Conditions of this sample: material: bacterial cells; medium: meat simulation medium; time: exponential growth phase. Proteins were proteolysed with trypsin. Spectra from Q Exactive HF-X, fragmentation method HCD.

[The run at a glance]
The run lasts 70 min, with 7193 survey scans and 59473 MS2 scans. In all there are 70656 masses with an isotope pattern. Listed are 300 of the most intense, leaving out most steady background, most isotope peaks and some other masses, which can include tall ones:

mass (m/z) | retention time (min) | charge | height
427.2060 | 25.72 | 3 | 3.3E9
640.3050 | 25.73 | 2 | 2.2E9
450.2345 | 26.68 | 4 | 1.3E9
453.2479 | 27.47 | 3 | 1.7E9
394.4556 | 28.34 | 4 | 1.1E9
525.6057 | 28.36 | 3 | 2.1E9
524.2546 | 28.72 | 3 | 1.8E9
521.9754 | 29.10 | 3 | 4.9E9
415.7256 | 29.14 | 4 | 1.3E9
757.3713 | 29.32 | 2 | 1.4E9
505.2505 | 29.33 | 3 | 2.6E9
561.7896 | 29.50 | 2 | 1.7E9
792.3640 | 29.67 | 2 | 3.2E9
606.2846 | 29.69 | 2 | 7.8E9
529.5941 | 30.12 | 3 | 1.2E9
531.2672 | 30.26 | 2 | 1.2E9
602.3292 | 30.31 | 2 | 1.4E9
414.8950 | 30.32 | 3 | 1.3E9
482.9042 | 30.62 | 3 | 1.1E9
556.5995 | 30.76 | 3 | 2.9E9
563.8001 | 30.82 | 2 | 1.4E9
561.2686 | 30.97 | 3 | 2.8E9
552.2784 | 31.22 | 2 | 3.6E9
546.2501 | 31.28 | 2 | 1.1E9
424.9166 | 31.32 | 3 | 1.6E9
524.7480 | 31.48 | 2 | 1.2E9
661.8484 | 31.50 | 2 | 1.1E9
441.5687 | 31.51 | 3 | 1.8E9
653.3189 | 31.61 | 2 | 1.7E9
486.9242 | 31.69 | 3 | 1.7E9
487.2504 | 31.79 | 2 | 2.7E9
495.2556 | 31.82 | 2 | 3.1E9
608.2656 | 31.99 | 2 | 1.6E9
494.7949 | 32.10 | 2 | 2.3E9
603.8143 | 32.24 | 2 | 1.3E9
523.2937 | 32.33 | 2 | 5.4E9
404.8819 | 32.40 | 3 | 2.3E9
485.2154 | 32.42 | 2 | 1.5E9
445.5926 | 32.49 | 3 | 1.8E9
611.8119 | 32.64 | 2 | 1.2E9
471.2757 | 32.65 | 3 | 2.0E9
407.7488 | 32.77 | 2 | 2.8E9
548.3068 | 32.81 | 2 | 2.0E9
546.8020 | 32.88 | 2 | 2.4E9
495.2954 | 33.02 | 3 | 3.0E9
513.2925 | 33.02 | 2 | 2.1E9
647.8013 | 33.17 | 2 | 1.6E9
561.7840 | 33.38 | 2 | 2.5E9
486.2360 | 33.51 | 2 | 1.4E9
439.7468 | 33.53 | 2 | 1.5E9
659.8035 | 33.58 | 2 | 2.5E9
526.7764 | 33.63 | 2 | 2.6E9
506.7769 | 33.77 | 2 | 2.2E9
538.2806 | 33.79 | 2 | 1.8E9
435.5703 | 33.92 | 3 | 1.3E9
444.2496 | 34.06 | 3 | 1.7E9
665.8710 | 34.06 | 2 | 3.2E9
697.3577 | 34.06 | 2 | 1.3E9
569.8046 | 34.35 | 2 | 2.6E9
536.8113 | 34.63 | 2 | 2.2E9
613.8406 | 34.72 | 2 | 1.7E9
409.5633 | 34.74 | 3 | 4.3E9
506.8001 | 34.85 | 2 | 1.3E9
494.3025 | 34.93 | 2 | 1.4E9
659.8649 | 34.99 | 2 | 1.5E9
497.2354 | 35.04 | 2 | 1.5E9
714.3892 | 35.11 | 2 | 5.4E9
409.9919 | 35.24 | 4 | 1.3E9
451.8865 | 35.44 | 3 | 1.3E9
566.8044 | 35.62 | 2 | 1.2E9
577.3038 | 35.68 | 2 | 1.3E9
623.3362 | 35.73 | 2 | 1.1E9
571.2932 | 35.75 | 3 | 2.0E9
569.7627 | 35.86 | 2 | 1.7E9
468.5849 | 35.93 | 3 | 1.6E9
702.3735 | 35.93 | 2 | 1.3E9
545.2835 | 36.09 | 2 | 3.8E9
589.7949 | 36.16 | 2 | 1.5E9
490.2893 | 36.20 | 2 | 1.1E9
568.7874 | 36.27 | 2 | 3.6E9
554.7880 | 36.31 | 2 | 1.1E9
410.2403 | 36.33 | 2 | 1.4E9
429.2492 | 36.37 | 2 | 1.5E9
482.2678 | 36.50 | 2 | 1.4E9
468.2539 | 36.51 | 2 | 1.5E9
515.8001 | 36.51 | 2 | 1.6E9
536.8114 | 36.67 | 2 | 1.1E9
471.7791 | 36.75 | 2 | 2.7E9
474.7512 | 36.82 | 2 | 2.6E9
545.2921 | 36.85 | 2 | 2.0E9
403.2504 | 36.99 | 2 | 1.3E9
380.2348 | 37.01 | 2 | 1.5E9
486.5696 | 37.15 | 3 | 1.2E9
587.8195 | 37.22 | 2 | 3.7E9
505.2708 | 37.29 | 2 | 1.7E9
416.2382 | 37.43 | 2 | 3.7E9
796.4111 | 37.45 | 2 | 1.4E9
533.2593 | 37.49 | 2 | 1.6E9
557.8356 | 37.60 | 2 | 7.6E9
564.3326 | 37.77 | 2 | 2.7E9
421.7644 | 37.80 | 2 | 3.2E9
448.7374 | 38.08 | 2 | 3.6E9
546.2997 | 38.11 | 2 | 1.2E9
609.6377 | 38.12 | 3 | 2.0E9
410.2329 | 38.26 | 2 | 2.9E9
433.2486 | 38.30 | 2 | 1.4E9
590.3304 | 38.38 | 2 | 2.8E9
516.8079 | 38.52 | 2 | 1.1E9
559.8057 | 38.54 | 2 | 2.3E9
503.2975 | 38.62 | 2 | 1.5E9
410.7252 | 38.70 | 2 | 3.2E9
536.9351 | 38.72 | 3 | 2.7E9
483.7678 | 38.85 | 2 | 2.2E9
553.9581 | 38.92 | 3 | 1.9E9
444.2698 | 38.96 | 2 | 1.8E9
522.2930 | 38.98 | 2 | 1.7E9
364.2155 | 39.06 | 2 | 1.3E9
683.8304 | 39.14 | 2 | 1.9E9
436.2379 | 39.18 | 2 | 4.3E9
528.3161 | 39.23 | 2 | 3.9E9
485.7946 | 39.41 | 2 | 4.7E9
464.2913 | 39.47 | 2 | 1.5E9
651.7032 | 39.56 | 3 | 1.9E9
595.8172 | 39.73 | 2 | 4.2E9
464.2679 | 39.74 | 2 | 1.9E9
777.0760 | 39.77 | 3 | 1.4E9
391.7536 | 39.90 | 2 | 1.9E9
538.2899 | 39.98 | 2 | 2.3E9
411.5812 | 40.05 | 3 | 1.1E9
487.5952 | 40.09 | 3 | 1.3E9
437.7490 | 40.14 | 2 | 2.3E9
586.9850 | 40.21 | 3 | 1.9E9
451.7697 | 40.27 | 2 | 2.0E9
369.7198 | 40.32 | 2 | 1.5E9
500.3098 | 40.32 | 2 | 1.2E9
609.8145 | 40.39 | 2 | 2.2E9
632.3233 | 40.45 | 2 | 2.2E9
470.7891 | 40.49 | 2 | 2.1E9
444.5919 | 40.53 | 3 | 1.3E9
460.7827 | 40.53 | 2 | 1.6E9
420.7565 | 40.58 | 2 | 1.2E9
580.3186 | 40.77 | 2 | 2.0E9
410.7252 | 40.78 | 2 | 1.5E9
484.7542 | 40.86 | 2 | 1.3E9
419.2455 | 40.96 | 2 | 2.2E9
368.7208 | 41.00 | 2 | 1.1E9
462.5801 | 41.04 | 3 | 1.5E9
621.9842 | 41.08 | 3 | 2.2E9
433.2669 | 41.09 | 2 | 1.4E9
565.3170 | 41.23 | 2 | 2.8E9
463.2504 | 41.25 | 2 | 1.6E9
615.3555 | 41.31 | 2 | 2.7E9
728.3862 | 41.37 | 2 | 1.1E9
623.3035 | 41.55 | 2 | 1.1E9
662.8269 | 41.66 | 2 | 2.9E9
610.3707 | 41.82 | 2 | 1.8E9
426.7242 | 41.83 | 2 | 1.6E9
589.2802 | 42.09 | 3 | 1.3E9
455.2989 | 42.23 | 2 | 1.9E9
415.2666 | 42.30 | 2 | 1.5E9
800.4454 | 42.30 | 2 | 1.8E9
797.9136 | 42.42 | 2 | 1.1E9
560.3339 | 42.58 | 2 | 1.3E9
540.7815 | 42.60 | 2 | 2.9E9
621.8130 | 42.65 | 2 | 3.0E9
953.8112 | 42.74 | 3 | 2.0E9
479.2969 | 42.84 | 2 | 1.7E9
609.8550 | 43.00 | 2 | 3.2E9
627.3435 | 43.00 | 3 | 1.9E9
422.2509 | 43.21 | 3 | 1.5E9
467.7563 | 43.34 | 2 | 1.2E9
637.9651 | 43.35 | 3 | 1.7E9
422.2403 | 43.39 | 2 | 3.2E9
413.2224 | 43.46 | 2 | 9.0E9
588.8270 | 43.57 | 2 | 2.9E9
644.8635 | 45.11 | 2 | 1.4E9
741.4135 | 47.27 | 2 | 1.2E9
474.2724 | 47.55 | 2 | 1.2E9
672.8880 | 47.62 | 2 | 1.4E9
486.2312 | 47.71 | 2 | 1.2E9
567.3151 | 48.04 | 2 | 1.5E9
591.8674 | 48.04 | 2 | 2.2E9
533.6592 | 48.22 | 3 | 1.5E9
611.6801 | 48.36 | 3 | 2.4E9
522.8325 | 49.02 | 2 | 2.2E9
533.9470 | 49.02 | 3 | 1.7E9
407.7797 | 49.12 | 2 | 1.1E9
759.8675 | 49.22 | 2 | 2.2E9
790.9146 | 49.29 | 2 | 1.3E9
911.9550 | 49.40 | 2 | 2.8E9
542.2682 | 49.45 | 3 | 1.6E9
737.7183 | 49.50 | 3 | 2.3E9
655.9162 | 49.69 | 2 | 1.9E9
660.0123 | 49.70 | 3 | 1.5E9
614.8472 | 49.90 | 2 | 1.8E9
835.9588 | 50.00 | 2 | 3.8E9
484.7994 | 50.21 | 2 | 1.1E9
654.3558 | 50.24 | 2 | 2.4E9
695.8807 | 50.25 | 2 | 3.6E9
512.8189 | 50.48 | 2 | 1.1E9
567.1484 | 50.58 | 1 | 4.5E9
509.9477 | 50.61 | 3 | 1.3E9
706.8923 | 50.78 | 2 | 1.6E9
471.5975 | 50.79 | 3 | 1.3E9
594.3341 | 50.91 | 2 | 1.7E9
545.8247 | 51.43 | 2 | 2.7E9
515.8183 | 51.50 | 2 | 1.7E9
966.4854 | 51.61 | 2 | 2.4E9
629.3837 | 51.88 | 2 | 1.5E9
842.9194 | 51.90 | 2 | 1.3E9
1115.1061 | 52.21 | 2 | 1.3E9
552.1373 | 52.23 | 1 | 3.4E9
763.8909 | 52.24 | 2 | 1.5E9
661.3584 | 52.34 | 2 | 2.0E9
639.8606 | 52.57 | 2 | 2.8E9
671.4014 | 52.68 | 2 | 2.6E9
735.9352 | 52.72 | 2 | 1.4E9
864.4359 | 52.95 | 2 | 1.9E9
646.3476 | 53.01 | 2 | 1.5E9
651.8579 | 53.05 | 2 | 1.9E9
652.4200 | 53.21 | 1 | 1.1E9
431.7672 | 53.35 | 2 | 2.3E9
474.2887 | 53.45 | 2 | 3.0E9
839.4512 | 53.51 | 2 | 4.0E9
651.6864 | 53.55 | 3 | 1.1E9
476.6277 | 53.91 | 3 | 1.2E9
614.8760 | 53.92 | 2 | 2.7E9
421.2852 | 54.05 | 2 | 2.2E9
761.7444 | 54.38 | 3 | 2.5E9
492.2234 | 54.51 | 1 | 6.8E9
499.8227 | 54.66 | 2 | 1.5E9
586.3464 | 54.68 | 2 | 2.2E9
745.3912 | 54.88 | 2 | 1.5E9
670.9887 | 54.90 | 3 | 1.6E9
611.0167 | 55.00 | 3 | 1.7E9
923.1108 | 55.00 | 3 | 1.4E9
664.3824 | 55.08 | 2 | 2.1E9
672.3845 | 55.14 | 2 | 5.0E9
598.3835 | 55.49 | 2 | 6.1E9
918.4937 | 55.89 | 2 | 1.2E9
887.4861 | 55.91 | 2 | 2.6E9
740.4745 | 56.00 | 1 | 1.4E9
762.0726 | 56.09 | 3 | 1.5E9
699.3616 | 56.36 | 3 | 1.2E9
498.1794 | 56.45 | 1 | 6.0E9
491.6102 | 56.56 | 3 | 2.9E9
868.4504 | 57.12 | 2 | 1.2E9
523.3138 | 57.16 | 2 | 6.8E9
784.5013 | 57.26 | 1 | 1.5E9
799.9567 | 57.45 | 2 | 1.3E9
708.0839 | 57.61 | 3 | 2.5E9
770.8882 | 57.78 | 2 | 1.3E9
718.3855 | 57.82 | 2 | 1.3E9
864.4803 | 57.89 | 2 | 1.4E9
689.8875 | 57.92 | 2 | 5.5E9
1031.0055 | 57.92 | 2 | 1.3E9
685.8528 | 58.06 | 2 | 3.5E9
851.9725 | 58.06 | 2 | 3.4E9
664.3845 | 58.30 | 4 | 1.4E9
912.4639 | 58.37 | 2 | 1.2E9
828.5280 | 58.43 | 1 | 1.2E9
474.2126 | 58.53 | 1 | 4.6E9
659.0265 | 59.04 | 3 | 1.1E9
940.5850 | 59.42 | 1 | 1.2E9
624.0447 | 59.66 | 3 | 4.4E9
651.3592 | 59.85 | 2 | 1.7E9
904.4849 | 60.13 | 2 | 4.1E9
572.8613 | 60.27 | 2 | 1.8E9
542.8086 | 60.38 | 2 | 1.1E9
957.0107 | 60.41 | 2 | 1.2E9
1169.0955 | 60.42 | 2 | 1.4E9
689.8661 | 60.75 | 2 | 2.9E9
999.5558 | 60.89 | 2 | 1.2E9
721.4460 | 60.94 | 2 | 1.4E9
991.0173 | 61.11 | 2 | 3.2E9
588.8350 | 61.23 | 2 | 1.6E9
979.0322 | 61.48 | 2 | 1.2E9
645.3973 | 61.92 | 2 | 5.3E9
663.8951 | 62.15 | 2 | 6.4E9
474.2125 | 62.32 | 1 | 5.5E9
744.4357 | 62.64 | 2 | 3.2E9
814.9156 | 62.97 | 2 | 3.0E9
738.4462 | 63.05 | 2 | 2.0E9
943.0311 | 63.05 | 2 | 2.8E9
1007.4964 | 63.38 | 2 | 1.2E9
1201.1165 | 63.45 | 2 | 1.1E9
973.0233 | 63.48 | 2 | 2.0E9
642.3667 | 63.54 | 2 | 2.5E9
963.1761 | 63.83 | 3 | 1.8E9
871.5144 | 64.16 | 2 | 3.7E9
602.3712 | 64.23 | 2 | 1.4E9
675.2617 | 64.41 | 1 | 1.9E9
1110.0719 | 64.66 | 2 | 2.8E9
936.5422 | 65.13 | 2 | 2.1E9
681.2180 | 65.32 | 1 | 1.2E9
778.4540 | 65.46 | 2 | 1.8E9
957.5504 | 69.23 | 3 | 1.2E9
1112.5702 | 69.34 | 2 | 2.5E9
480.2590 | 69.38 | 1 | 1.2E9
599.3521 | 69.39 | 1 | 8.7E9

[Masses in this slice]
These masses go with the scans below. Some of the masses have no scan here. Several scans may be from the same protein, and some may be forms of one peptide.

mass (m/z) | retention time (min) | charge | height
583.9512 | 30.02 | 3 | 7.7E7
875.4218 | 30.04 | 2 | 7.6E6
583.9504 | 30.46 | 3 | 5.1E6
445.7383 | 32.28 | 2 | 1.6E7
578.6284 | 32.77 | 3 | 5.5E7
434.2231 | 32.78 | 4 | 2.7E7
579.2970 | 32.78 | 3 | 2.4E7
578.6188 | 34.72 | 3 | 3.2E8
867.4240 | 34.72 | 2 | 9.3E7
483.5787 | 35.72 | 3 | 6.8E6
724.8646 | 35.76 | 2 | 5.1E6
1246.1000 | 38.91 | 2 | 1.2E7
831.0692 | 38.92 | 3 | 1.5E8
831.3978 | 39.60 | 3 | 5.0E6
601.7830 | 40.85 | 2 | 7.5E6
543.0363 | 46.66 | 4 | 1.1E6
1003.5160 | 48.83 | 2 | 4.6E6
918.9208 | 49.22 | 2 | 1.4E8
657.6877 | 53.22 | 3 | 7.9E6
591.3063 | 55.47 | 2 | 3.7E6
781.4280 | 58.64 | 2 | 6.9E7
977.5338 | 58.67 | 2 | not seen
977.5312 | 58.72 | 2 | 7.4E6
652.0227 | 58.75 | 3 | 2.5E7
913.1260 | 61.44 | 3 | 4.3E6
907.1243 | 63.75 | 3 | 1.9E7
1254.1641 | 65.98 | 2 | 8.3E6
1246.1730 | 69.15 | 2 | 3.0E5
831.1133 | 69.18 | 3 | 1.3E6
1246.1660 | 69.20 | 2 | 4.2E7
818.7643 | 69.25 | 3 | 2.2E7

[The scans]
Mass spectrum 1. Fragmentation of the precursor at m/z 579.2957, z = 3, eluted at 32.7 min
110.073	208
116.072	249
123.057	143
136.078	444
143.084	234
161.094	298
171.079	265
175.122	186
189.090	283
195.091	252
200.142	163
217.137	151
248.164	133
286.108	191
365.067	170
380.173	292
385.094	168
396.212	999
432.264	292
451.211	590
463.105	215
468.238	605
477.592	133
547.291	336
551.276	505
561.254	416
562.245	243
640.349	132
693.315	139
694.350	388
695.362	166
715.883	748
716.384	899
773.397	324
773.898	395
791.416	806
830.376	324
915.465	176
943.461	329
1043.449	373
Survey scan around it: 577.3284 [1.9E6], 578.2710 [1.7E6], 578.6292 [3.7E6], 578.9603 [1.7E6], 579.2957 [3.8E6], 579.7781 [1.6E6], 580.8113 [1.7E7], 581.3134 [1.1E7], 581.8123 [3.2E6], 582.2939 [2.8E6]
Sequence: STDPERGSIPFDKER isolated at M+2 - very strong
Fragment matches:
m/z 161.094: a2
m/z 171.079: b2-H2O
m/z 175.122: y1
m/z 189.090: b2
m/z 286.108: b3-H2O
m/z 396.212: y6++
m/z 432.264: y3
m/z 477.592: y12+++
m/z 547.291: y4
m/z 640.349: int. PERGSI
m/z 715.883: y12++
m/z 716.384: y12++ isotope
m/z 773.397: y13++
m/z 773.898: y13++ isotope
m/z 791.416: y6
m/z 830.376: b8
m/z 915.465: a9
m/z 943.461: b9

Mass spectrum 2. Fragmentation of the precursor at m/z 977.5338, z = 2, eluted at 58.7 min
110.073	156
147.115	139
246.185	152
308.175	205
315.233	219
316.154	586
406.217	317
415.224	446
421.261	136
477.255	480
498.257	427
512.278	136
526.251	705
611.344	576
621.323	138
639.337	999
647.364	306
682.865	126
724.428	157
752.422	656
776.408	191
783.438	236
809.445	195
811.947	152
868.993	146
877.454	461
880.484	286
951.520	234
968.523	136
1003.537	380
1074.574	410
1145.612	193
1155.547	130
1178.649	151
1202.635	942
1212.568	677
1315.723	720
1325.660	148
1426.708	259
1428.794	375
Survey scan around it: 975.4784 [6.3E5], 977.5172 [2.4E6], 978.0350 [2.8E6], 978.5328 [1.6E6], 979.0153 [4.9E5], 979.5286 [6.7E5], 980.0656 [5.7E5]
Sequence: SMIGHLLGAAGAVEGIAC(+57.02)VK - very strong
Fragment matches:
m/z 110.073: imm. H
m/z 147.115: y1
m/z 246.185: y2
m/z 308.175: int. IGH
m/z 406.217: y3
m/z 421.261: int. IGHL
m/z 477.255: y4
m/z 498.257: a5
m/z 526.251: b5
m/z 611.344: a6
m/z 621.323: b6-H2O
m/z 639.337: b6
m/z 647.364: y6
m/z 682.865: b15++
m/z 724.428: a7
m/z 752.422: b7
m/z 776.408: y7
m/z 783.438: y16++
m/z 809.445: b8
m/z 811.947: y17++
m/z 880.484: b9
m/z 951.520: b10
m/z 968.523: prec-H2O++
m/z 1003.537: y10
m/z 1074.574: y11
m/z 1145.612: y12
m/z 1178.649: b13
m/z 1202.635: y13
m/z 1315.723: y14
m/z 1428.794: y15
Another precursor seems to contribute: SDLVITIGYDPIEYEAR, charge 2, m/z 977.51; its peaks: b3 316.154, b4 415.224, y7 877.454, y9 1155.547, y10 1212.568, y11 1325.660, y12 1426.708

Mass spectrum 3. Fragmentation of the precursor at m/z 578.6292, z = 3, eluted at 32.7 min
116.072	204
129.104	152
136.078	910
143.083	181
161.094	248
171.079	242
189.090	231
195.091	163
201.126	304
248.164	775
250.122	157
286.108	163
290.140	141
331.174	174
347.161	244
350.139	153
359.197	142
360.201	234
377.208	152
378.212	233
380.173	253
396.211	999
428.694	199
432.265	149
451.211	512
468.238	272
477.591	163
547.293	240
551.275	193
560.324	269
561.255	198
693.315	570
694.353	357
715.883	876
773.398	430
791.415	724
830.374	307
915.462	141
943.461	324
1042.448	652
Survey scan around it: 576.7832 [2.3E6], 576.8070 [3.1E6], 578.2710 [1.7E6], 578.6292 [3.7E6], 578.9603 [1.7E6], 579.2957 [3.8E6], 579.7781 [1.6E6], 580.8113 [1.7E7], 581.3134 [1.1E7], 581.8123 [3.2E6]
Sequence: STDPERGSIPFDKER - strong
Fragment matches:
m/z 161.094: a2
m/z 171.079: b2-H2O
m/z 189.090: b2
m/z 286.108: b3-H2O
m/z 396.211: y6++
m/z 432.265: y3
m/z 477.591: y12+++
m/z 547.293: y4
m/z 715.883: y12++
m/z 773.398: y13++
m/z 791.415: y6
m/z 830.374: b8
m/z 915.462: a9
m/z 943.461: b9

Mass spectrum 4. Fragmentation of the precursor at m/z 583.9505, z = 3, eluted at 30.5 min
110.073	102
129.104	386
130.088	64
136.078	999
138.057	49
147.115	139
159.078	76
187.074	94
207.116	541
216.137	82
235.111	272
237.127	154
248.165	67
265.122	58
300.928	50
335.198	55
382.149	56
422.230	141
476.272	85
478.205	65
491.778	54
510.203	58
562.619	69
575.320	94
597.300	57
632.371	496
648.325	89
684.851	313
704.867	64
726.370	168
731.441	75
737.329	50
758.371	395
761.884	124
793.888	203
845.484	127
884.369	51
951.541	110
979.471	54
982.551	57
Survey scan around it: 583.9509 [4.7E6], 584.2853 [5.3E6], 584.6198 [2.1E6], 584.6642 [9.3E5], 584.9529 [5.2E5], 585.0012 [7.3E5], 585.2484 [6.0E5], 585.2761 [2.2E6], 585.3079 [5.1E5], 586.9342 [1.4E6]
Sequence: YAM(+15.99)GEEAHNVPISSTK - very strong
Fragment matches:
m/z 110.073: imm. H
m/z 129.104: y1-H2O
m/z 130.088: y1-NH3
m/z 136.078: imm. Y
m/z 147.115: y1
m/z 159.078: int. GE-CO
m/z 187.074: int. GE
m/z 207.116: a2
m/z 235.111: b2
m/z 248.165: y2
m/z 335.198: y3
m/z 382.149: b3
m/z 422.230: y4
m/z 491.778: y9++
m/z 510.203: b9++
m/z 562.619: prec-CH4SO+++
m/z 632.371: y6
m/z 684.851: y13++
m/z 726.370: y14-CH4SO++
m/z 731.441: y7
m/z 758.371: y14++
m/z 761.884: y15-CH4SO++
m/z 793.888: y15++
m/z 845.484: y8
m/z 982.551: y9

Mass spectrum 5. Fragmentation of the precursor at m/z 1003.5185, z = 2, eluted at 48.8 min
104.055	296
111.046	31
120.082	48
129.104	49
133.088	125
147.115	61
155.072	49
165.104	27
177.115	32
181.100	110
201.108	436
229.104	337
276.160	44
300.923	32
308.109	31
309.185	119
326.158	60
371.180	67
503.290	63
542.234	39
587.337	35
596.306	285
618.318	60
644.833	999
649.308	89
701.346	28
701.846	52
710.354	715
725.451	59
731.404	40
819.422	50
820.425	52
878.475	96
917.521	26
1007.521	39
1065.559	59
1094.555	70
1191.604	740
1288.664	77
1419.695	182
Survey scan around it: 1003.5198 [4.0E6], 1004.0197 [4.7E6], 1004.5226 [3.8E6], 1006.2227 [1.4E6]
Sequence: unidentified

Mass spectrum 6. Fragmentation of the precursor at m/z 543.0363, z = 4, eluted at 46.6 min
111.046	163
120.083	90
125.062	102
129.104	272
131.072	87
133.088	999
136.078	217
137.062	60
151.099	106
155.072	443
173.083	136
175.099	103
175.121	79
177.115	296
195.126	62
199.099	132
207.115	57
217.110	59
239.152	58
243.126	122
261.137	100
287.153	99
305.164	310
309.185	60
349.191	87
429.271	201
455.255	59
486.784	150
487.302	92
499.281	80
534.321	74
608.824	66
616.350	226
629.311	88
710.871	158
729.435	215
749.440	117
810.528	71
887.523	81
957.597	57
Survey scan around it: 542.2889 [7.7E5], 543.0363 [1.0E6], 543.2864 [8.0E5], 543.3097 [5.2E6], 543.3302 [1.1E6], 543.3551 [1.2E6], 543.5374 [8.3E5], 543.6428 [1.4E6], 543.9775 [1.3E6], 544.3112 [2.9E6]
Sequence: YALSNSLGFGGHNAVVC(+57.02)FKK - weak
Fragment matches:
m/z 120.083: imm. F
m/z 136.078: imm. Y
m/z 207.115: a2
m/z 608.824: y11++
m/z 710.871: y13++

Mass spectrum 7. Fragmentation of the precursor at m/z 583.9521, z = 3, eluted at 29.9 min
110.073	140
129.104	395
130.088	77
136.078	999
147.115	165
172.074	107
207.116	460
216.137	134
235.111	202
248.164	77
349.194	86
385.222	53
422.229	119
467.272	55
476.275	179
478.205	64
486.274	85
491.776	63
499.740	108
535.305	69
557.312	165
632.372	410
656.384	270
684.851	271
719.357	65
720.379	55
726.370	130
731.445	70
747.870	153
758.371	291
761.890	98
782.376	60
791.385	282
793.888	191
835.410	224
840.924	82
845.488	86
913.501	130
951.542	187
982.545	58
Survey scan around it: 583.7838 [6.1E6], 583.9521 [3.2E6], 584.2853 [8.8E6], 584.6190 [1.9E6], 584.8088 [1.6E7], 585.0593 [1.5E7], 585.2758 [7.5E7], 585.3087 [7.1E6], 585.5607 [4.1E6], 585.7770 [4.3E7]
Same precursor as scan 4. Shared peaks include that scan's y6, y7, y8, y9, y9++, y13++, y14++ and y15++.
Sequence: YAM(+15.99)GEEAHNVPISSTK - very strong
Fragment matches:
m/z 110.073: imm. H
m/z 129.104: y1-H2O
m/z 130.088: y1-NH3
m/z 136.078: imm. Y
m/z 147.115: y1
m/z 207.116: a2
m/z 235.111: b2
m/z 248.164: y2
m/z 422.229: y4
m/z 491.776: y9++
m/z 632.372: y6
m/z 684.851: y13++
m/z 726.370: y14-CH4SO++
m/z 731.445: y7
m/z 758.371: y14++
m/z 761.890: y15-CH4SO++
m/z 793.888: y15++
m/z 845.488: y8
m/z 982.545: y9

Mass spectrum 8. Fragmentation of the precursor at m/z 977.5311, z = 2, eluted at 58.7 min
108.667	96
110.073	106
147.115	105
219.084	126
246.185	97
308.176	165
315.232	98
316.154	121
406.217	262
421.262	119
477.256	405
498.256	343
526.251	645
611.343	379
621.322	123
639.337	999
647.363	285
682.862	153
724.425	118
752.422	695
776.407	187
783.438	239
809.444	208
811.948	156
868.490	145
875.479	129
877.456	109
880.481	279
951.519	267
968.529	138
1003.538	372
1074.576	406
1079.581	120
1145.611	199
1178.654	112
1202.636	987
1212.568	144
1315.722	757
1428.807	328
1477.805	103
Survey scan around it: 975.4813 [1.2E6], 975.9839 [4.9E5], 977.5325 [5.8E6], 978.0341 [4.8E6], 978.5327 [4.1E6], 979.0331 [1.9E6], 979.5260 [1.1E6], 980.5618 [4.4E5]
The same precursor as scan 2 and at about the same time. The peaks in common include that scan's y10, y11, y12, y13, y14, y15, y16++ and y17++.
Sequence: SMIGHLLGAAGAVEGIAC(+57.02)VK - very strong
Fragment matches:
m/z 110.073: imm. H
m/z 147.115: y1
m/z 219.084: b2
m/z 246.185: y2
m/z 308.176: int. IGH
m/z 406.217: y3
m/z 421.262: int. IGHL
m/z 477.256: y4
m/z 498.256: a5
m/z 526.251: b5
m/z 611.343: a6
m/z 621.322: b6-H2O
m/z 639.337: b6
m/z 647.363: y6
m/z 682.862: b15++
m/z 724.425: a7
m/z 752.422: b7
m/z 776.407: y7
m/z 783.438: y16++
m/z 809.444: b8
m/z 811.948: y17++
m/z 868.490: y18++
m/z 875.479: y8
m/z 880.481: b9
m/z 951.519: b10
m/z 968.529: prec-H2O++
m/z 1003.538: y10
m/z 1074.576: y11
m/z 1079.581: b12
m/z 1145.611: y12
m/z 1178.654: b13
m/z 1202.636: y13
m/z 1315.722: y14
m/z 1428.807: y15
m/z 1477.805: b16

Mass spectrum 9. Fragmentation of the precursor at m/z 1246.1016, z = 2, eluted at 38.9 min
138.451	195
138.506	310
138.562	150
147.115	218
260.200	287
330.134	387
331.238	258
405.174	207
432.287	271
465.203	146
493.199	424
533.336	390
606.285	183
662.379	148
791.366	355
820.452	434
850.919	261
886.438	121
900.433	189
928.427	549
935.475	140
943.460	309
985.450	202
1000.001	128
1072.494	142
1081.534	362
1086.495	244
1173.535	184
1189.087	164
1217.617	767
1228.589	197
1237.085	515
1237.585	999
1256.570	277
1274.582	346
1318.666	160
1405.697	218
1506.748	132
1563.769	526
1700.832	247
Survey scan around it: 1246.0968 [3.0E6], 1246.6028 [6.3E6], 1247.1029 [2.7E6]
Sequence: DVDYINAHGTSTPANDSAETTAIK - very strong
Fragment matches:
m/z 147.115: y1
m/z 260.200: y2
m/z 330.134: b3
m/z 331.238: y3
m/z 432.287: y4
m/z 465.203: a4
m/z 493.199: b4
m/z 533.336: y5
m/z 606.285: b5
m/z 662.379: y6
m/z 791.366: b7
m/z 820.452: y8
m/z 850.919: y17++
m/z 886.438: y18++
m/z 900.433: a8
m/z 928.427: b8
m/z 935.475: y9
m/z 943.460: y19++
m/z 985.450: b9
m/z 1000.001: y20++
m/z 1081.534: y21++
m/z 1086.495: b10
m/z 1173.535: b11
m/z 1217.617: y12
m/z 1237.085: prec-H2O++
m/z 1237.585: prec-NH3++
m/z 1256.570: b12-H2O
m/z 1274.582: b12
m/z 1318.666: y13
m/z 1405.697: y14
m/z 1506.748: y15
m/z 1563.769: y16
m/z 1700.832: y17

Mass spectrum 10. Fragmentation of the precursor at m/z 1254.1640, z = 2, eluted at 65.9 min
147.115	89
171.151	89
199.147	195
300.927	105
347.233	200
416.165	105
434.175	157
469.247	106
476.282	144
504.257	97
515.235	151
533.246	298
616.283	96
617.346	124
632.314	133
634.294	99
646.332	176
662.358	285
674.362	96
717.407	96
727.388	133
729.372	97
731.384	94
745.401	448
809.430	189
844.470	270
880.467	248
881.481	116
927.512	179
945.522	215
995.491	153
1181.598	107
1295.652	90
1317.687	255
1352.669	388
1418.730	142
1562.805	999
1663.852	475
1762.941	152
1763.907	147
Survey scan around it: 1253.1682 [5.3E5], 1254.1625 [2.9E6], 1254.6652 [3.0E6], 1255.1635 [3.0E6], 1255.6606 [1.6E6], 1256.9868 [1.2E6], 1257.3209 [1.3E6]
Sequence: VVITGM(+15.99)GAVTPIGNSVDAFWESLK - very strong
Fragment matches:
m/z 147.115: y1
m/z 171.151: a2
m/z 199.147: b2
m/z 347.233: y3
m/z 469.247: int. PIGNS
m/z 476.282: y4
m/z 617.346: b6
m/z 662.358: y5
m/z 674.362: b7
m/z 717.407: a8
m/z 727.388: b8-H2O
m/z 745.401: b8
m/z 809.430: y6
m/z 844.470: b9
m/z 880.467: y7
m/z 927.512: b10-H2O
m/z 945.522: b10
m/z 995.491: y8
m/z 1181.598: y10
m/z 1295.652: y11
m/z 1352.669: y12
m/z 1562.805: y14
m/z 1663.852: y15

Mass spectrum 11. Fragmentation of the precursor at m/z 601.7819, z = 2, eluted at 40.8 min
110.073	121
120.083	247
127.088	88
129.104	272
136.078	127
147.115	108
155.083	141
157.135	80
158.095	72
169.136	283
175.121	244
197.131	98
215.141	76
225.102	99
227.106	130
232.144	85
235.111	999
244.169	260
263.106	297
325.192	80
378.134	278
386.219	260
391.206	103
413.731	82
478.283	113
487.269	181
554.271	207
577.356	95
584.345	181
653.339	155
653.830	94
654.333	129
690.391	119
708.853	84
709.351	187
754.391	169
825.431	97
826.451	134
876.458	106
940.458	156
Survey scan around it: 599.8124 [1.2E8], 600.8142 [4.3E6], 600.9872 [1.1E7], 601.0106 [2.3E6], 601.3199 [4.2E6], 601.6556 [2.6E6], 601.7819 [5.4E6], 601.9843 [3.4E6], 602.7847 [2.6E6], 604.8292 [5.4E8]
Sequence: DFDATVYM(+15.99)PK - very strong
Fragment matches:
m/z 120.083: imm. F
m/z 129.104: y1-H2O
m/z 136.078: imm. Y
m/z 147.115: y1
m/z 235.111: a2
m/z 244.169: y2
m/z 263.106: b2
m/z 378.134: b3
m/z 391.206: y3
m/z 554.271: y4
m/z 653.339: y5
m/z 690.391: y6-CH4SO
m/z 754.391: y6
m/z 825.431: y7
m/z 876.458: y8-CH4SO
m/z 940.458: y8

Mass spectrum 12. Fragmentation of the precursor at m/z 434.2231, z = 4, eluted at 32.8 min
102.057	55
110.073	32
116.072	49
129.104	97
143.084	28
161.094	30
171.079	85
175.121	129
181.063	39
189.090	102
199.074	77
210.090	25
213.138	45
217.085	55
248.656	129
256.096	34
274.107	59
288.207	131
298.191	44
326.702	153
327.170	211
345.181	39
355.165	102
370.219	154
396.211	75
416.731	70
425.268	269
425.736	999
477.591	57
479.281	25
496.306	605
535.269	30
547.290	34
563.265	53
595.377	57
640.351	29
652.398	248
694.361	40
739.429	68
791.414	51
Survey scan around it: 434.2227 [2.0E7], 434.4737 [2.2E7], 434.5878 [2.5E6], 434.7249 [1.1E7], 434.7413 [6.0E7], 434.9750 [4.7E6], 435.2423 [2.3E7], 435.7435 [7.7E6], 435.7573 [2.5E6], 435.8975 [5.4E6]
The same neutral mass as scan 3, at another charge and at about the same time. Shared peaks include scan 3's b2, y4, y6, y6++ and y12+++.
Sequence: STDPERGSIPFDKER - strong
Fragment matches:
m/z 102.057: imm. E
m/z 161.094: a2
m/z 171.079: b2-H2O
m/z 175.121: y1
m/z 189.090: b2
m/z 396.211: y6++
m/z 477.591: y12+++
m/z 547.290: y4
m/z 694.361: y5
m/z 791.414: y6

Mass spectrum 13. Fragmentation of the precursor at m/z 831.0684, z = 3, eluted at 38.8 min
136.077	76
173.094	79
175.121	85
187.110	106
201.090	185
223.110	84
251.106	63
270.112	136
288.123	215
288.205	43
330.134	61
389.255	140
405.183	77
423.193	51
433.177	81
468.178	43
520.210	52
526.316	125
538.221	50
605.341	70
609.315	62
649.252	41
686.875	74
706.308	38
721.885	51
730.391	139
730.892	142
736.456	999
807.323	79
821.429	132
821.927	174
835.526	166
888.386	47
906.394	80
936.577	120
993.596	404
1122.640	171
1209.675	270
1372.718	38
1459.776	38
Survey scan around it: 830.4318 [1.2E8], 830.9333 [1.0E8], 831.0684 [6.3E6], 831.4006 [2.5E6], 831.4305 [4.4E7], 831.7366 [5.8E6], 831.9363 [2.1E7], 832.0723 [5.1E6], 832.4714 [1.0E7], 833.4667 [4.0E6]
Sequence: DVDYINAHGTSTPANDSAETTAIK - weak
Fragment matches:
m/z 136.077: imm. Y
m/z 187.110: a2
m/z 330.134: b3
m/z 609.315: y12++
m/z 906.394: b18-H2O++

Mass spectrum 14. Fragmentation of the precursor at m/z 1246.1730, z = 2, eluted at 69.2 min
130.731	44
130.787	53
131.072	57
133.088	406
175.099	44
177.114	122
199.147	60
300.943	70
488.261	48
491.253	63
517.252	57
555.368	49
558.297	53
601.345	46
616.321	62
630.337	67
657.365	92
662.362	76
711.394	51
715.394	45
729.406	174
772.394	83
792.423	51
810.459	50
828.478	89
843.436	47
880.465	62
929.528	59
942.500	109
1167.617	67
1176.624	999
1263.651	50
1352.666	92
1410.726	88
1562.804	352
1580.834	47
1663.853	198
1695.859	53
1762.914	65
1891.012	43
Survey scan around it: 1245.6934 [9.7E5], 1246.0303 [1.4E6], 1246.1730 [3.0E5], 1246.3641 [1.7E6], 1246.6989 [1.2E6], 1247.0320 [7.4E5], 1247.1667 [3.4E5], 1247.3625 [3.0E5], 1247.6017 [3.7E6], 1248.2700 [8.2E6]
Against scan 10, this peptide measures about 15.98 Da lighter. Shared peaks include that scan's b2, y5, y7, y12, y14 and y15. Shifted by that mass: scan 10's b8 to 729.406, b9 to 828.478, b10 to 929.528.
Sequence: VVITGMGAVTPIGNSVDAFWESLK - strong
Fragment matches:
m/z 199.147: b2
m/z 601.345: b6
m/z 662.362: y5
m/z 711.394: b8-H2O
m/z 729.406: b8
m/z 810.459: b9-H2O
m/z 828.478: b9
m/z 880.465: y7
m/z 929.528: b10
m/z 1352.666: y12
m/z 1562.804: y14
m/z 1663.853: y15
m/z 1762.914: y16

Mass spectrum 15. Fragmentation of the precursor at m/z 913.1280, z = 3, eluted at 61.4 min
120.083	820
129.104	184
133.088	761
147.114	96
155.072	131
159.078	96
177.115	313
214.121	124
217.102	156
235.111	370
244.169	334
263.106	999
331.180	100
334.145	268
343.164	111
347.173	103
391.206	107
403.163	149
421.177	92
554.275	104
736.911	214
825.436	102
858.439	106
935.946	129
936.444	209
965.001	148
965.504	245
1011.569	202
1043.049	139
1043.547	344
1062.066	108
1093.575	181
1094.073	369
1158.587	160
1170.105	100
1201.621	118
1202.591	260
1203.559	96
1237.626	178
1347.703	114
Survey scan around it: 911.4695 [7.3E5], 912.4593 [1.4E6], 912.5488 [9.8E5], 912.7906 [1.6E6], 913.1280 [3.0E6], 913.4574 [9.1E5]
Sequence: FDASETGVTLAAELKDFDATVYM(+15.99)PK isolated at M+2 - strong
Fragment matches:
m/z 120.083: imm. F
m/z 129.104: y1-H2O
m/z 147.114: y1
m/z 159.078: int. AS
m/z 235.111: a2
m/z 244.169: y2
m/z 263.106: b2
m/z 334.145: b3
m/z 391.206: y3
m/z 403.163: b4-H2O
m/z 421.177: b4
m/z 554.275: y4
m/z 825.436: y7
m/z 965.001: y17++
m/z 965.504: y17++ isotope
m/z 1043.049: y19++
m/z 1043.547: y19++ isotope
m/z 1093.575: y20++
m/z 1094.073: y20++ isotope
m/z 1201.621: y22++

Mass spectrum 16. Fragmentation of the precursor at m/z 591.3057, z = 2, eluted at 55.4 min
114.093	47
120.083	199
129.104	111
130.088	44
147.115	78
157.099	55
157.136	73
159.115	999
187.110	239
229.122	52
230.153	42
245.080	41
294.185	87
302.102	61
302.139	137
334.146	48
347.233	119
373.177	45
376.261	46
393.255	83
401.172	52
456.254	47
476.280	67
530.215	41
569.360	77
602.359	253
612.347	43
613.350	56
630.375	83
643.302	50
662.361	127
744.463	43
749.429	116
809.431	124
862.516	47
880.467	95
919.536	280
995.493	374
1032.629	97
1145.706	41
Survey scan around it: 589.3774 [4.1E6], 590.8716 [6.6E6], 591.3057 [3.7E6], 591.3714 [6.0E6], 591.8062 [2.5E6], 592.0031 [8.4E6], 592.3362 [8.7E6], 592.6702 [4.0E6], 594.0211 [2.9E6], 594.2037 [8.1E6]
Relative to scan 10, the neutral mass is about 1325.72 Da lighter. Recurring here: that scan's y1, y3, y4, y5, y6, y7 and y8.
Sequence: SVDAFWESLK - very strong
Fragment matches:
m/z 120.083: imm. F
m/z 129.104: y1-H2O
m/z 130.088: y1-NH3
m/z 147.115: y1
m/z 159.115: a2
m/z 187.110: b2
m/z 302.139: b3
m/z 334.146: int. DAF
m/z 347.233: y3
m/z 373.177: b4
m/z 476.280: y4
m/z 662.361: y5
m/z 809.431: y6
m/z 880.467: y7
m/z 995.493: y8

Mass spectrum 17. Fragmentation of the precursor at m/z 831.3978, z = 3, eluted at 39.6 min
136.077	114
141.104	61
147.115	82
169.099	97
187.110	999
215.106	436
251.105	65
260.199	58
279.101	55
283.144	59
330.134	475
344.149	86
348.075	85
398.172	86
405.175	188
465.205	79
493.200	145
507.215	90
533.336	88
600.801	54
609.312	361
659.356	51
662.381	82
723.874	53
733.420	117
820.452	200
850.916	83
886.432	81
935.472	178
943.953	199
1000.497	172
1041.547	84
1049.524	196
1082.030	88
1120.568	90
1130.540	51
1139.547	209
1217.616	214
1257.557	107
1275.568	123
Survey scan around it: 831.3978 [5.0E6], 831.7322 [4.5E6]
Relative to scan 9, this peptide measures about 0.98 Da heavier. Shared peaks include scan 9's y2, y5, y6, y8, y9, y12, y17++ and y18++. Moved by the same mass, divided by the ion's charge: that scan's b12 to 1275.568, y19++ to 943.953, y20++ to 1000.497, y21++ to 1082.030.
Sequence: DVDYIN(+0.98)AHGTSTPANDSAETTAIK - very strong
Fragment matches:
m/z 136.077: imm. Y
m/z 141.104: int. PA-CO
m/z 147.115: y1
m/z 169.099: int. PA
m/z 187.110: a2
m/z 215.106: b2
m/z 251.105: int. DY-CO
m/z 260.199: y2
m/z 279.101: int. DY
m/z 283.144: int. PAN
m/z 330.134: b3
m/z 398.172: int. PAND
m/z 465.205: b8++
m/z 493.200: b4
m/z 507.215: int. DYIN(+0.98)
m/z 533.336: y5
m/z 600.801: y12-NH3++
m/z 609.312: y12++
m/z 662.381: y6
m/z 733.420: y7
m/z 820.452: y8
m/z 850.916: y17++
m/z 886.432: y18++
m/z 935.472: y9
m/z 943.953: y19++
m/z 1000.497: y20++
m/z 1049.524: y10
m/z 1082.030: y21++
m/z 1120.568: y11
m/z 1130.540: y22-H2O++
m/z 1139.547: y22++
m/z 1217.616: y12
m/z 1257.557: b12-H2O
m/z 1275.568: b12

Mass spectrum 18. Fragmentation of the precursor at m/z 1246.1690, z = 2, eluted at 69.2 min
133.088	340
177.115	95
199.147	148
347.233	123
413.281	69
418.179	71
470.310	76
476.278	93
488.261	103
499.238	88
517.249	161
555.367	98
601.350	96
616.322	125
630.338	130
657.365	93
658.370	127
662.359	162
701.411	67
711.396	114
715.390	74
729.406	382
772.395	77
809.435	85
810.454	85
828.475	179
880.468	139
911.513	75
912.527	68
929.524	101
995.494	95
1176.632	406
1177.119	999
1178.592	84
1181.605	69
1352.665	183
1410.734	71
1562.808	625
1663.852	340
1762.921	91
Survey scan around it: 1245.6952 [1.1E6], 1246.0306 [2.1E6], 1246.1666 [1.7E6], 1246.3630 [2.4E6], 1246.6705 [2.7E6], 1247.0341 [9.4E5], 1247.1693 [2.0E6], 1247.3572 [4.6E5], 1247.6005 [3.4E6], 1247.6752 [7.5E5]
Same precursor as scan 14 and at about the same time. Shared peaks include that scan's b9, b10, y5, y7, y12, y14, y15 and y16.
Sequence: VVITGMGAVTPIGNSVDAFWESLK - very strong
Fragment matches:
m/z 199.147: b2
m/z 347.233: y3
m/z 413.281: b4
m/z 476.278: y4
m/z 601.350: b6
m/z 658.370: b7
m/z 662.359: y5
m/z 701.411: a8
m/z 711.396: b8-H2O
m/z 729.406: b8
m/z 809.435: y6
m/z 828.475: b9
m/z 880.468: y7
m/z 911.513: b10-H2O
m/z 929.524: b10
m/z 995.494: y8
m/z 1181.605: y10
m/z 1352.665: y12
m/z 1562.808: y14
m/z 1663.852: y15
m/z 1762.921: y16

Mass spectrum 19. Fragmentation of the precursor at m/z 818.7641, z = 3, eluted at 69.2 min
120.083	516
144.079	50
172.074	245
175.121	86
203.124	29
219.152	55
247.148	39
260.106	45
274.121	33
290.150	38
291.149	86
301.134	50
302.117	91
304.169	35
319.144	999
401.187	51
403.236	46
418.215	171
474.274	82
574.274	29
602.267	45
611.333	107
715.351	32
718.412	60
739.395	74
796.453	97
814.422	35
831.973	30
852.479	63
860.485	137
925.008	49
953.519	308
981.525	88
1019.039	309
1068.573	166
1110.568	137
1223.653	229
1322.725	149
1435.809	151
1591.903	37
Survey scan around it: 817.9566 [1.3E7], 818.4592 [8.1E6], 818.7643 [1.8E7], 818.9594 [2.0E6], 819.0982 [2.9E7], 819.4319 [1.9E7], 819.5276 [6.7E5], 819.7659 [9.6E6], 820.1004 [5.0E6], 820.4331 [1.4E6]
Sequence: NGFVMGEGAGVLVLEELQHALDR - very strong
Fragment matches:
m/z 120.083: imm. F
m/z 144.079: a2
m/z 172.074: b2
m/z 175.121: y1
m/z 219.152: int. FV-CO
m/z 247.148: int. FV
m/z 290.150: y2
m/z 291.149: a3
m/z 301.134: b3-H2O
m/z 302.117: b3-NH3
m/z 304.169: int. GFV
m/z 319.144: b3
m/z 401.187: b4-NH3
m/z 403.236: y3
m/z 418.215: b4
m/z 474.274: y4
m/z 611.333: y5
m/z 718.412: y12++
m/z 739.395: y6
m/z 796.453: y14++
m/z 831.973: y15++
m/z 852.479: y7
m/z 860.485: y16++
m/z 925.008: y17++
m/z 953.519: y18++
m/z 981.525: y8
m/z 1019.039: y19++
m/z 1068.573: y20++
m/z 1110.568: y9
m/z 1223.653: y10
m/z 1322.725: y11
m/z 1435.809: y12
m/z 1591.903: y14

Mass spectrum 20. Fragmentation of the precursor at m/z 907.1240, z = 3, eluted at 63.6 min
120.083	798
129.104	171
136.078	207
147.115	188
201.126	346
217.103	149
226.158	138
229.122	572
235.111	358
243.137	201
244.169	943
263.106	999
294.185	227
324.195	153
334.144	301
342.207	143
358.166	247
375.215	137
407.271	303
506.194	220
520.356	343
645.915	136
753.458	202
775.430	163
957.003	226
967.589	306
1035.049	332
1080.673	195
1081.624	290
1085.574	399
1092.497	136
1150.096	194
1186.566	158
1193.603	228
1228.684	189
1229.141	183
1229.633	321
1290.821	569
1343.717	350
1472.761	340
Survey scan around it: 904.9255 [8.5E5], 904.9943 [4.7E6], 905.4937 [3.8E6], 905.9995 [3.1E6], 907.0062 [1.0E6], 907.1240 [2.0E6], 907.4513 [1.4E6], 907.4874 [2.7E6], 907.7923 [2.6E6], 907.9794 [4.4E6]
Sequence: FDASETGVTLAAELKDFDATVYMPK - strong
Fragment matches:
m/z 120.083: imm. F
m/z 129.104: y1-H2O
m/z 136.078: imm. Y
m/z 147.115: y1
m/z 201.126: int. VT
m/z 226.158: y2-H2O
m/z 235.111: a2
m/z 243.137: int. EL
m/z 244.169: y2
m/z 263.106: b2
m/z 334.144: b3
m/z 375.215: y3
m/z 957.003: y17++
m/z 1035.049: y19++
m/z 1085.574: y20++
m/z 1150.096: y21++
m/z 1186.566: y10
m/z 1193.603: y22++
m/z 1229.141: y23++
m/z 1229.633: y23++ isotope

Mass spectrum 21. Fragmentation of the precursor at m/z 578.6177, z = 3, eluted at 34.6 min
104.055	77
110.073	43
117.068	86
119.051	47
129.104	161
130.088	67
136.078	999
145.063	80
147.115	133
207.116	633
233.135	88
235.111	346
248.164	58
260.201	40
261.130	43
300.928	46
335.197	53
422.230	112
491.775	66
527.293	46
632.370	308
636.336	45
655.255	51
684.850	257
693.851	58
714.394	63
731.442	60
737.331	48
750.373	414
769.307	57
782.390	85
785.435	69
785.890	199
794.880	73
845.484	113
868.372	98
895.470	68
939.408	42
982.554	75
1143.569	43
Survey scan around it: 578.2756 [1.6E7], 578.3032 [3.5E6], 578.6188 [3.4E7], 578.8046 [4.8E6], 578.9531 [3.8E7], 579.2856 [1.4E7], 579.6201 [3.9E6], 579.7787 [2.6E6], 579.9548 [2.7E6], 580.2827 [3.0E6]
Compared with scan 4, the neutral mass is about 16.00 Da lighter. The peaks in common include that scan's y3, y4, y6, y7, y8, y9, y9++ and y13++. Moved by the same mass, divided by the ion's charge: scan 4's y14++ to 750.373, y15++ to 785.890.
Sequence: YAMGEEAHNVPISSTK - very strong
Fragment matches:
m/z 104.055: imm. M
m/z 110.073: imm. H
m/z 129.104: y1-H2O
m/z 130.088: y1-NH3
m/z 136.078: imm. Y
m/z 147.115: y1
m/z 207.116: a2
m/z 235.111: b2
m/z 248.164: y2
m/z 335.197: y3
m/z 422.230: y4
m/z 491.775: y9++
m/z 527.293: y10++
m/z 632.370: y6
m/z 684.850: y13++
m/z 731.442: y7
m/z 750.373: y14++
m/z 785.890: y15++
m/z 845.484: y8
m/z 982.554: y9

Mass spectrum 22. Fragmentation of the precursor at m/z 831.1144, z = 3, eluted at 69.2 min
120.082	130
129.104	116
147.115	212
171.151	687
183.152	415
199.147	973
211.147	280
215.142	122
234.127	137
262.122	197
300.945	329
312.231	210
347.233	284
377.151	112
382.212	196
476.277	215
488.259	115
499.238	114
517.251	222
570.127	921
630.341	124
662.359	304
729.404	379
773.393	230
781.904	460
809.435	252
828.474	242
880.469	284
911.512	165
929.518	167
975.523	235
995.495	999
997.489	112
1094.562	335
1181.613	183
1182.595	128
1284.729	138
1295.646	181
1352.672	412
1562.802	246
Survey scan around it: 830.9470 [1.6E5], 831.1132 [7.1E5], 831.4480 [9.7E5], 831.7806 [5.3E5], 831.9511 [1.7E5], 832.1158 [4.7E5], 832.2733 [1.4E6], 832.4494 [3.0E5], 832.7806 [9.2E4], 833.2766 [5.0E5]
Same neutral mass as scan 18, at another charge and at about the same time. Recurring here: that scan's y3, y4, y5, y6, y7, y8, y12 and y14.
Sequence: VVITGMGAVTPIGNSVDAFWESLK - very strong
Fragment matches:
m/z 120.082: imm. F
m/z 129.104: y1-H2O
m/z 147.115: y1
m/z 171.151: a2
m/z 183.152: int. PI-CO
m/z 199.147: b2
m/z 211.147: int. PI
m/z 215.142: int. IT
m/z 312.231: b3
m/z 347.233: y3
m/z 382.212: int. PIGN
m/z 476.277: y4
m/z 662.359: y5
m/z 729.404: b8
m/z 773.393: y14-NH3++
m/z 781.904: y14++
m/z 809.435: y6
m/z 828.474: b9
m/z 880.469: y7
m/z 911.512: b10-H2O
m/z 929.518: b10
m/z 995.495: y8
m/z 1094.562: y9
m/z 1295.646: y11
m/z 1352.672: y12
m/z 1562.802: y14

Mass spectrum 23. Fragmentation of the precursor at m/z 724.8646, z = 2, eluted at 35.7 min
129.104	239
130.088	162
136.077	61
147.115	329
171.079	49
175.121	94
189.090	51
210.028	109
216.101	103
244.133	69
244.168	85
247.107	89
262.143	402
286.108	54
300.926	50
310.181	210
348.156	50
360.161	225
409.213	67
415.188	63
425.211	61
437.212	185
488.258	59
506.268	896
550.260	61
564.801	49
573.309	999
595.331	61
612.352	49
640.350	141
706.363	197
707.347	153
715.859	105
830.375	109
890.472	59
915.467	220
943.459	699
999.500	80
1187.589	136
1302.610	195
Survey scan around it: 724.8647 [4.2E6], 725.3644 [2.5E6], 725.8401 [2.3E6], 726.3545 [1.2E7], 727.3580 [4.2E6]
Relative to scan 12, this peptide measures about 285.15 Da lighter. Recurring here: that scan's b2. Shifted by that mass: that scan's y4 to 262.143 (y2 here), y5 to 409.213 (y3 here), y6 to 506.268 (y4 here).
Sequence: STDPERGSIPFDK - very strong
Fragment matches:
m/z 129.104: y1-H2O
m/z 130.088: y1-NH3
m/z 147.115: y1
m/z 171.079: b2-H2O
m/z 189.090: b2
m/z 244.133: y2-H2O
m/z 262.143: y2
m/z 286.108: b3-H2O
m/z 360.161: int. PFD
m/z 409.213: y3
m/z 488.258: y4-H2O
m/z 506.268: y4
m/z 564.801: y10-NH3++
m/z 573.309: y10++
m/z 640.350: int. PERGSI
m/z 715.859: prec-H2O++
m/z 830.375: b8
m/z 915.467: a9
m/z 943.459: b9
m/z 1187.589: b11
m/z 1302.610: b12

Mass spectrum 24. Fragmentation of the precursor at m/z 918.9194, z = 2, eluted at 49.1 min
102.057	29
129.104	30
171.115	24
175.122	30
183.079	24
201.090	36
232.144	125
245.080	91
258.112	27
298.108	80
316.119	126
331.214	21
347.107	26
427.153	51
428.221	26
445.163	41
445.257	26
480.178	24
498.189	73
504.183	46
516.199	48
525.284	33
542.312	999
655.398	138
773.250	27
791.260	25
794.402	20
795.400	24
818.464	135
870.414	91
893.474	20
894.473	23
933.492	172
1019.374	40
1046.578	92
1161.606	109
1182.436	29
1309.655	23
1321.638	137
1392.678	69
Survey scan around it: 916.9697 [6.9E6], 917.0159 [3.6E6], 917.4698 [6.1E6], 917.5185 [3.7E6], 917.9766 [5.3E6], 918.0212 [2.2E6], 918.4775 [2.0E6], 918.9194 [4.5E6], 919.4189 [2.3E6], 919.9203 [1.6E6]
Sequence: EADEAC(+57.02)DLDYIPNVGR - very strong
Fragment matches:
m/z 102.057: a1
m/z 175.122: y1
m/z 183.079: b2-H2O
m/z 201.090: b2
m/z 232.144: y2
m/z 245.080: int. DE
m/z 298.108: b3-H2O
m/z 316.119: b3
m/z 331.214: y3
m/z 347.107: int. AC(+57.02)D
m/z 427.153: b4-H2O
m/z 445.163: b4
m/z 445.257: y4
m/z 498.189: b5-H2O
m/z 504.183: int. C(+57.02)DLD
m/z 516.199: b5
m/z 525.284: y5-NH3
m/z 542.312: y5
m/z 655.398: y6
m/z 773.250: b7-H2O
m/z 791.260: b7
m/z 818.464: y7
m/z 933.492: y8
m/z 1019.374: b9
m/z 1046.578: y9
m/z 1161.606: y10
m/z 1182.436: b10
m/z 1321.638: y11
m/z 1392.678: y12

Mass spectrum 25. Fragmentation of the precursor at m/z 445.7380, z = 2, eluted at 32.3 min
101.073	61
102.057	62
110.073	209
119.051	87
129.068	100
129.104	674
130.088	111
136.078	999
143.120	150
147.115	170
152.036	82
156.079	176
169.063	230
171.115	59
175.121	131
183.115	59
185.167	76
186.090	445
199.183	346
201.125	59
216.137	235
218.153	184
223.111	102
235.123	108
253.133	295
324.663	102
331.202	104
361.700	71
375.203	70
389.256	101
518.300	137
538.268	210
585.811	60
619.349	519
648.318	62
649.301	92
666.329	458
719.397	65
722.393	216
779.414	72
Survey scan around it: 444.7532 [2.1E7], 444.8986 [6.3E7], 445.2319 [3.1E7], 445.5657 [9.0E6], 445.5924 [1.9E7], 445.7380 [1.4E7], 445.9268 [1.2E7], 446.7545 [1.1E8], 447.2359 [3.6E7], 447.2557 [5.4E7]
Sequence: N(+0.98)GVTEITR - moderate
Fragment matches:
m/z 175.121: y1
m/z 389.256: y3
m/z 518.300: y4
m/z 619.349: y5

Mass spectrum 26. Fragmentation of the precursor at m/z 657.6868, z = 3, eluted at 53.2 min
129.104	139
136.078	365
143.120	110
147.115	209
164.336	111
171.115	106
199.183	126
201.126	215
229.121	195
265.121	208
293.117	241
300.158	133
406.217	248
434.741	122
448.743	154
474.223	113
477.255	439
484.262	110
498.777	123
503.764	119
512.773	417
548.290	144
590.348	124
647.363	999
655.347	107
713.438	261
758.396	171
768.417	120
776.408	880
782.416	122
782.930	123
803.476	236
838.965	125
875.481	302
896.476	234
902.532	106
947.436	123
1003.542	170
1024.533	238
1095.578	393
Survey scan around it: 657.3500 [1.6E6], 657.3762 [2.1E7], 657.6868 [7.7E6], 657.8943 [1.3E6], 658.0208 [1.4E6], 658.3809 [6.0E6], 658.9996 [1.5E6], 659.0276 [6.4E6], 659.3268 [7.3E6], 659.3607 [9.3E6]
Sequence: SM(+15.99)IGHLLGAAGAVEGIAC(+57.02)VK isolated at M+1 - strong; or SMIGH(+15.99)LLGAAGAVEGIAC(+57.02)VK isolated at M+1 - very weak
These differ only in where the modification sits.
Fragment matches (first sequence):
m/z 129.104: y1-H2O
m/z 143.120: int. IG-CO
m/z 147.115: y1
m/z 171.115: int. IG
m/z 201.126: int. VE-CO
m/z 229.121: int. VE
m/z 300.158: int. AVE
m/z 406.217: y3
m/z 448.743: b9++
m/z 477.255: y4
m/z 484.262: b10++
m/z 503.764: b11-H2O++
m/z 512.773: b11++
m/z 548.290: b12++
m/z 647.363: y6
m/z 758.396: y7-H2O
m/z 768.417: b7
m/z 776.408: y7
m/z 875.481: y8
m/z 896.476: b9
m/z 1003.542: y10
m/z 1024.533: b11
m/z 1095.578: b12

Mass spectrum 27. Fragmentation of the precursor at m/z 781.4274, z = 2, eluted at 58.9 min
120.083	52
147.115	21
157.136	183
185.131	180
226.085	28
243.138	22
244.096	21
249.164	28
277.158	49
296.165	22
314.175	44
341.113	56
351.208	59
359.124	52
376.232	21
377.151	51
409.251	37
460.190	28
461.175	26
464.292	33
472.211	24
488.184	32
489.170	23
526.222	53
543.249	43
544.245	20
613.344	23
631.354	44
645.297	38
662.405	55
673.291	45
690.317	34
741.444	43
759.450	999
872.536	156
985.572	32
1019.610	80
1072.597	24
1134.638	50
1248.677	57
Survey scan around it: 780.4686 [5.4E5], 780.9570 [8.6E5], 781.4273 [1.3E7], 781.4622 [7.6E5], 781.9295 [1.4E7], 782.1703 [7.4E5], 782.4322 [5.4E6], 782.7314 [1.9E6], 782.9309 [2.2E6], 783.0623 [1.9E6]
Sequence: ALENDFLPPTIGFK - very strong
Fragment matches:
m/z 120.083: imm. F
m/z 147.115: y1
m/z 157.136: a2
m/z 185.131: b2
m/z 226.085: int. EN-H2O
m/z 243.138: int. LE
m/z 244.096: int. EN
m/z 277.158: y2-NH3
m/z 296.165: b3-H2O
m/z 314.175: b3
m/z 341.113: int. END-H2O
m/z 351.208: y3
m/z 359.124: int. END
m/z 377.151: int. NDF
m/z 409.251: int. LPPT
m/z 464.292: y4
m/z 472.211: int. LEND
m/z 526.222: b5-NH3
m/z 543.249: b5
m/z 613.344: int. PPTIGF
m/z 673.291: b6-NH3
m/z 690.317: b6
m/z 741.444: y7-H2O
m/z 759.450: y7
m/z 872.536: y8
m/z 1019.610: y9
m/z 1134.638: y10
m/z 1248.677: y11

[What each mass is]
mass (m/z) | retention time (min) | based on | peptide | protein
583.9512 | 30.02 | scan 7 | YAM(+15.99)GEEAHNVPISSTK | fabF
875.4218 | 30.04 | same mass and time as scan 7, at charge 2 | YAM(+15.99)GEEAHNVPISSTK | fabF
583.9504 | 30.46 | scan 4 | YAM(+15.99)GEEAHNVPISSTK | fabF
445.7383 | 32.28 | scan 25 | N(+0.98)GVTEITR (uncertain) | fabF, if the peptide is right
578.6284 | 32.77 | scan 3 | STDPERGSIPFDKER | fabF
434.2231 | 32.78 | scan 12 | STDPERGSIPFDKER | fabF
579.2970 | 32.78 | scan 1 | STDPERGSIPFDKER isolated at M+2 | fabF
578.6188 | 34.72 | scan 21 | YAMGEEAHNVPISSTK | fabF
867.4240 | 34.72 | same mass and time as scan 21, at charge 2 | YAMGEEAHNVPISSTK | fabF
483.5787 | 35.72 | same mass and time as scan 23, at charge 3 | STDPERGSIPFDK | fabF
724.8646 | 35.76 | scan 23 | STDPERGSIPFDK | fabF
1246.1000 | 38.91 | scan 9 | DVDYINAHGTSTPANDSAETTAIK | fabF
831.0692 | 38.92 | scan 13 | DVDYINAHGTSTPANDSAETTAIK (uncertain) | fabF, if the peptide is right
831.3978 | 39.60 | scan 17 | DVDYIN(+0.98)AHGTSTPANDSAETTAIK | fabF
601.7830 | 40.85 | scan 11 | DFDATVYM(+15.99)PK | fabF
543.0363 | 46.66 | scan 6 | YALSNSLGFGGHNAVVC(+57.02)FKK (uncertain) | fabF, if the peptide is right
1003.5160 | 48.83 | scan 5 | not assigned | -
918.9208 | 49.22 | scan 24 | EADEAC(+57.02)DLDYIPNVGR | fabF
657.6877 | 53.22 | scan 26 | SM(+15.99)IGHLLGAAGAVEGIAC(+57.02)VK isolated at M+1 (site uncertain) | fabF
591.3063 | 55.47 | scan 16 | SVDAFWESLK | fabF
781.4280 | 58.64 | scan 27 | ALENDFLPPTIGFK | fabF
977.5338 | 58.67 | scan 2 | SMIGHLLGAAGAVEGIAC(+57.02)VK | fabF
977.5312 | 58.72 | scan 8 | SMIGHLLGAAGAVEGIAC(+57.02)VK | fabF
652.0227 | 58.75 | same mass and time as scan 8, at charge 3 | SMIGHLLGAAGAVEGIAC(+57.02)VK | fabF
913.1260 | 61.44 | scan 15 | FDASETGVTLAAELKDFDATVYM(+15.99)PK isolated at M+2 | fabF
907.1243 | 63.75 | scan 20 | FDASETGVTLAAELKDFDATVYMPK | fabF
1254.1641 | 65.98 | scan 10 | VVITGM(+15.99)GAVTPIGNSVDAFWESLK | fabF
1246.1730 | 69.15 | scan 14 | VVITGMGAVTPIGNSVDAFWESLK | fabF
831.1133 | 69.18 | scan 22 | VVITGMGAVTPIGNSVDAFWESLK | fabF
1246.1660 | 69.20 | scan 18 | VVITGMGAVTPIGNSVDAFWESLK | fabF
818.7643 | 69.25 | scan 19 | NGFVMGEGAGVLVLEELQHALDR | fabF

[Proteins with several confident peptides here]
- Scans 1, 2, 3, 4, 7, 8, 9, 10, 11, 12, 14, 15, 16, 17, 18, 19, 20, 21, 22, 23, 24, 26 and 27: 12 peptides of 3-oxoacyl-[acyl-carrier-protein] synthase 2 (fabF, A0A2R7ZZI3). These scans cover residues 4-27, 39-63, 210-247 and 294-383 of its 413 residues. Scans 6, 13 and 25 may belong here too.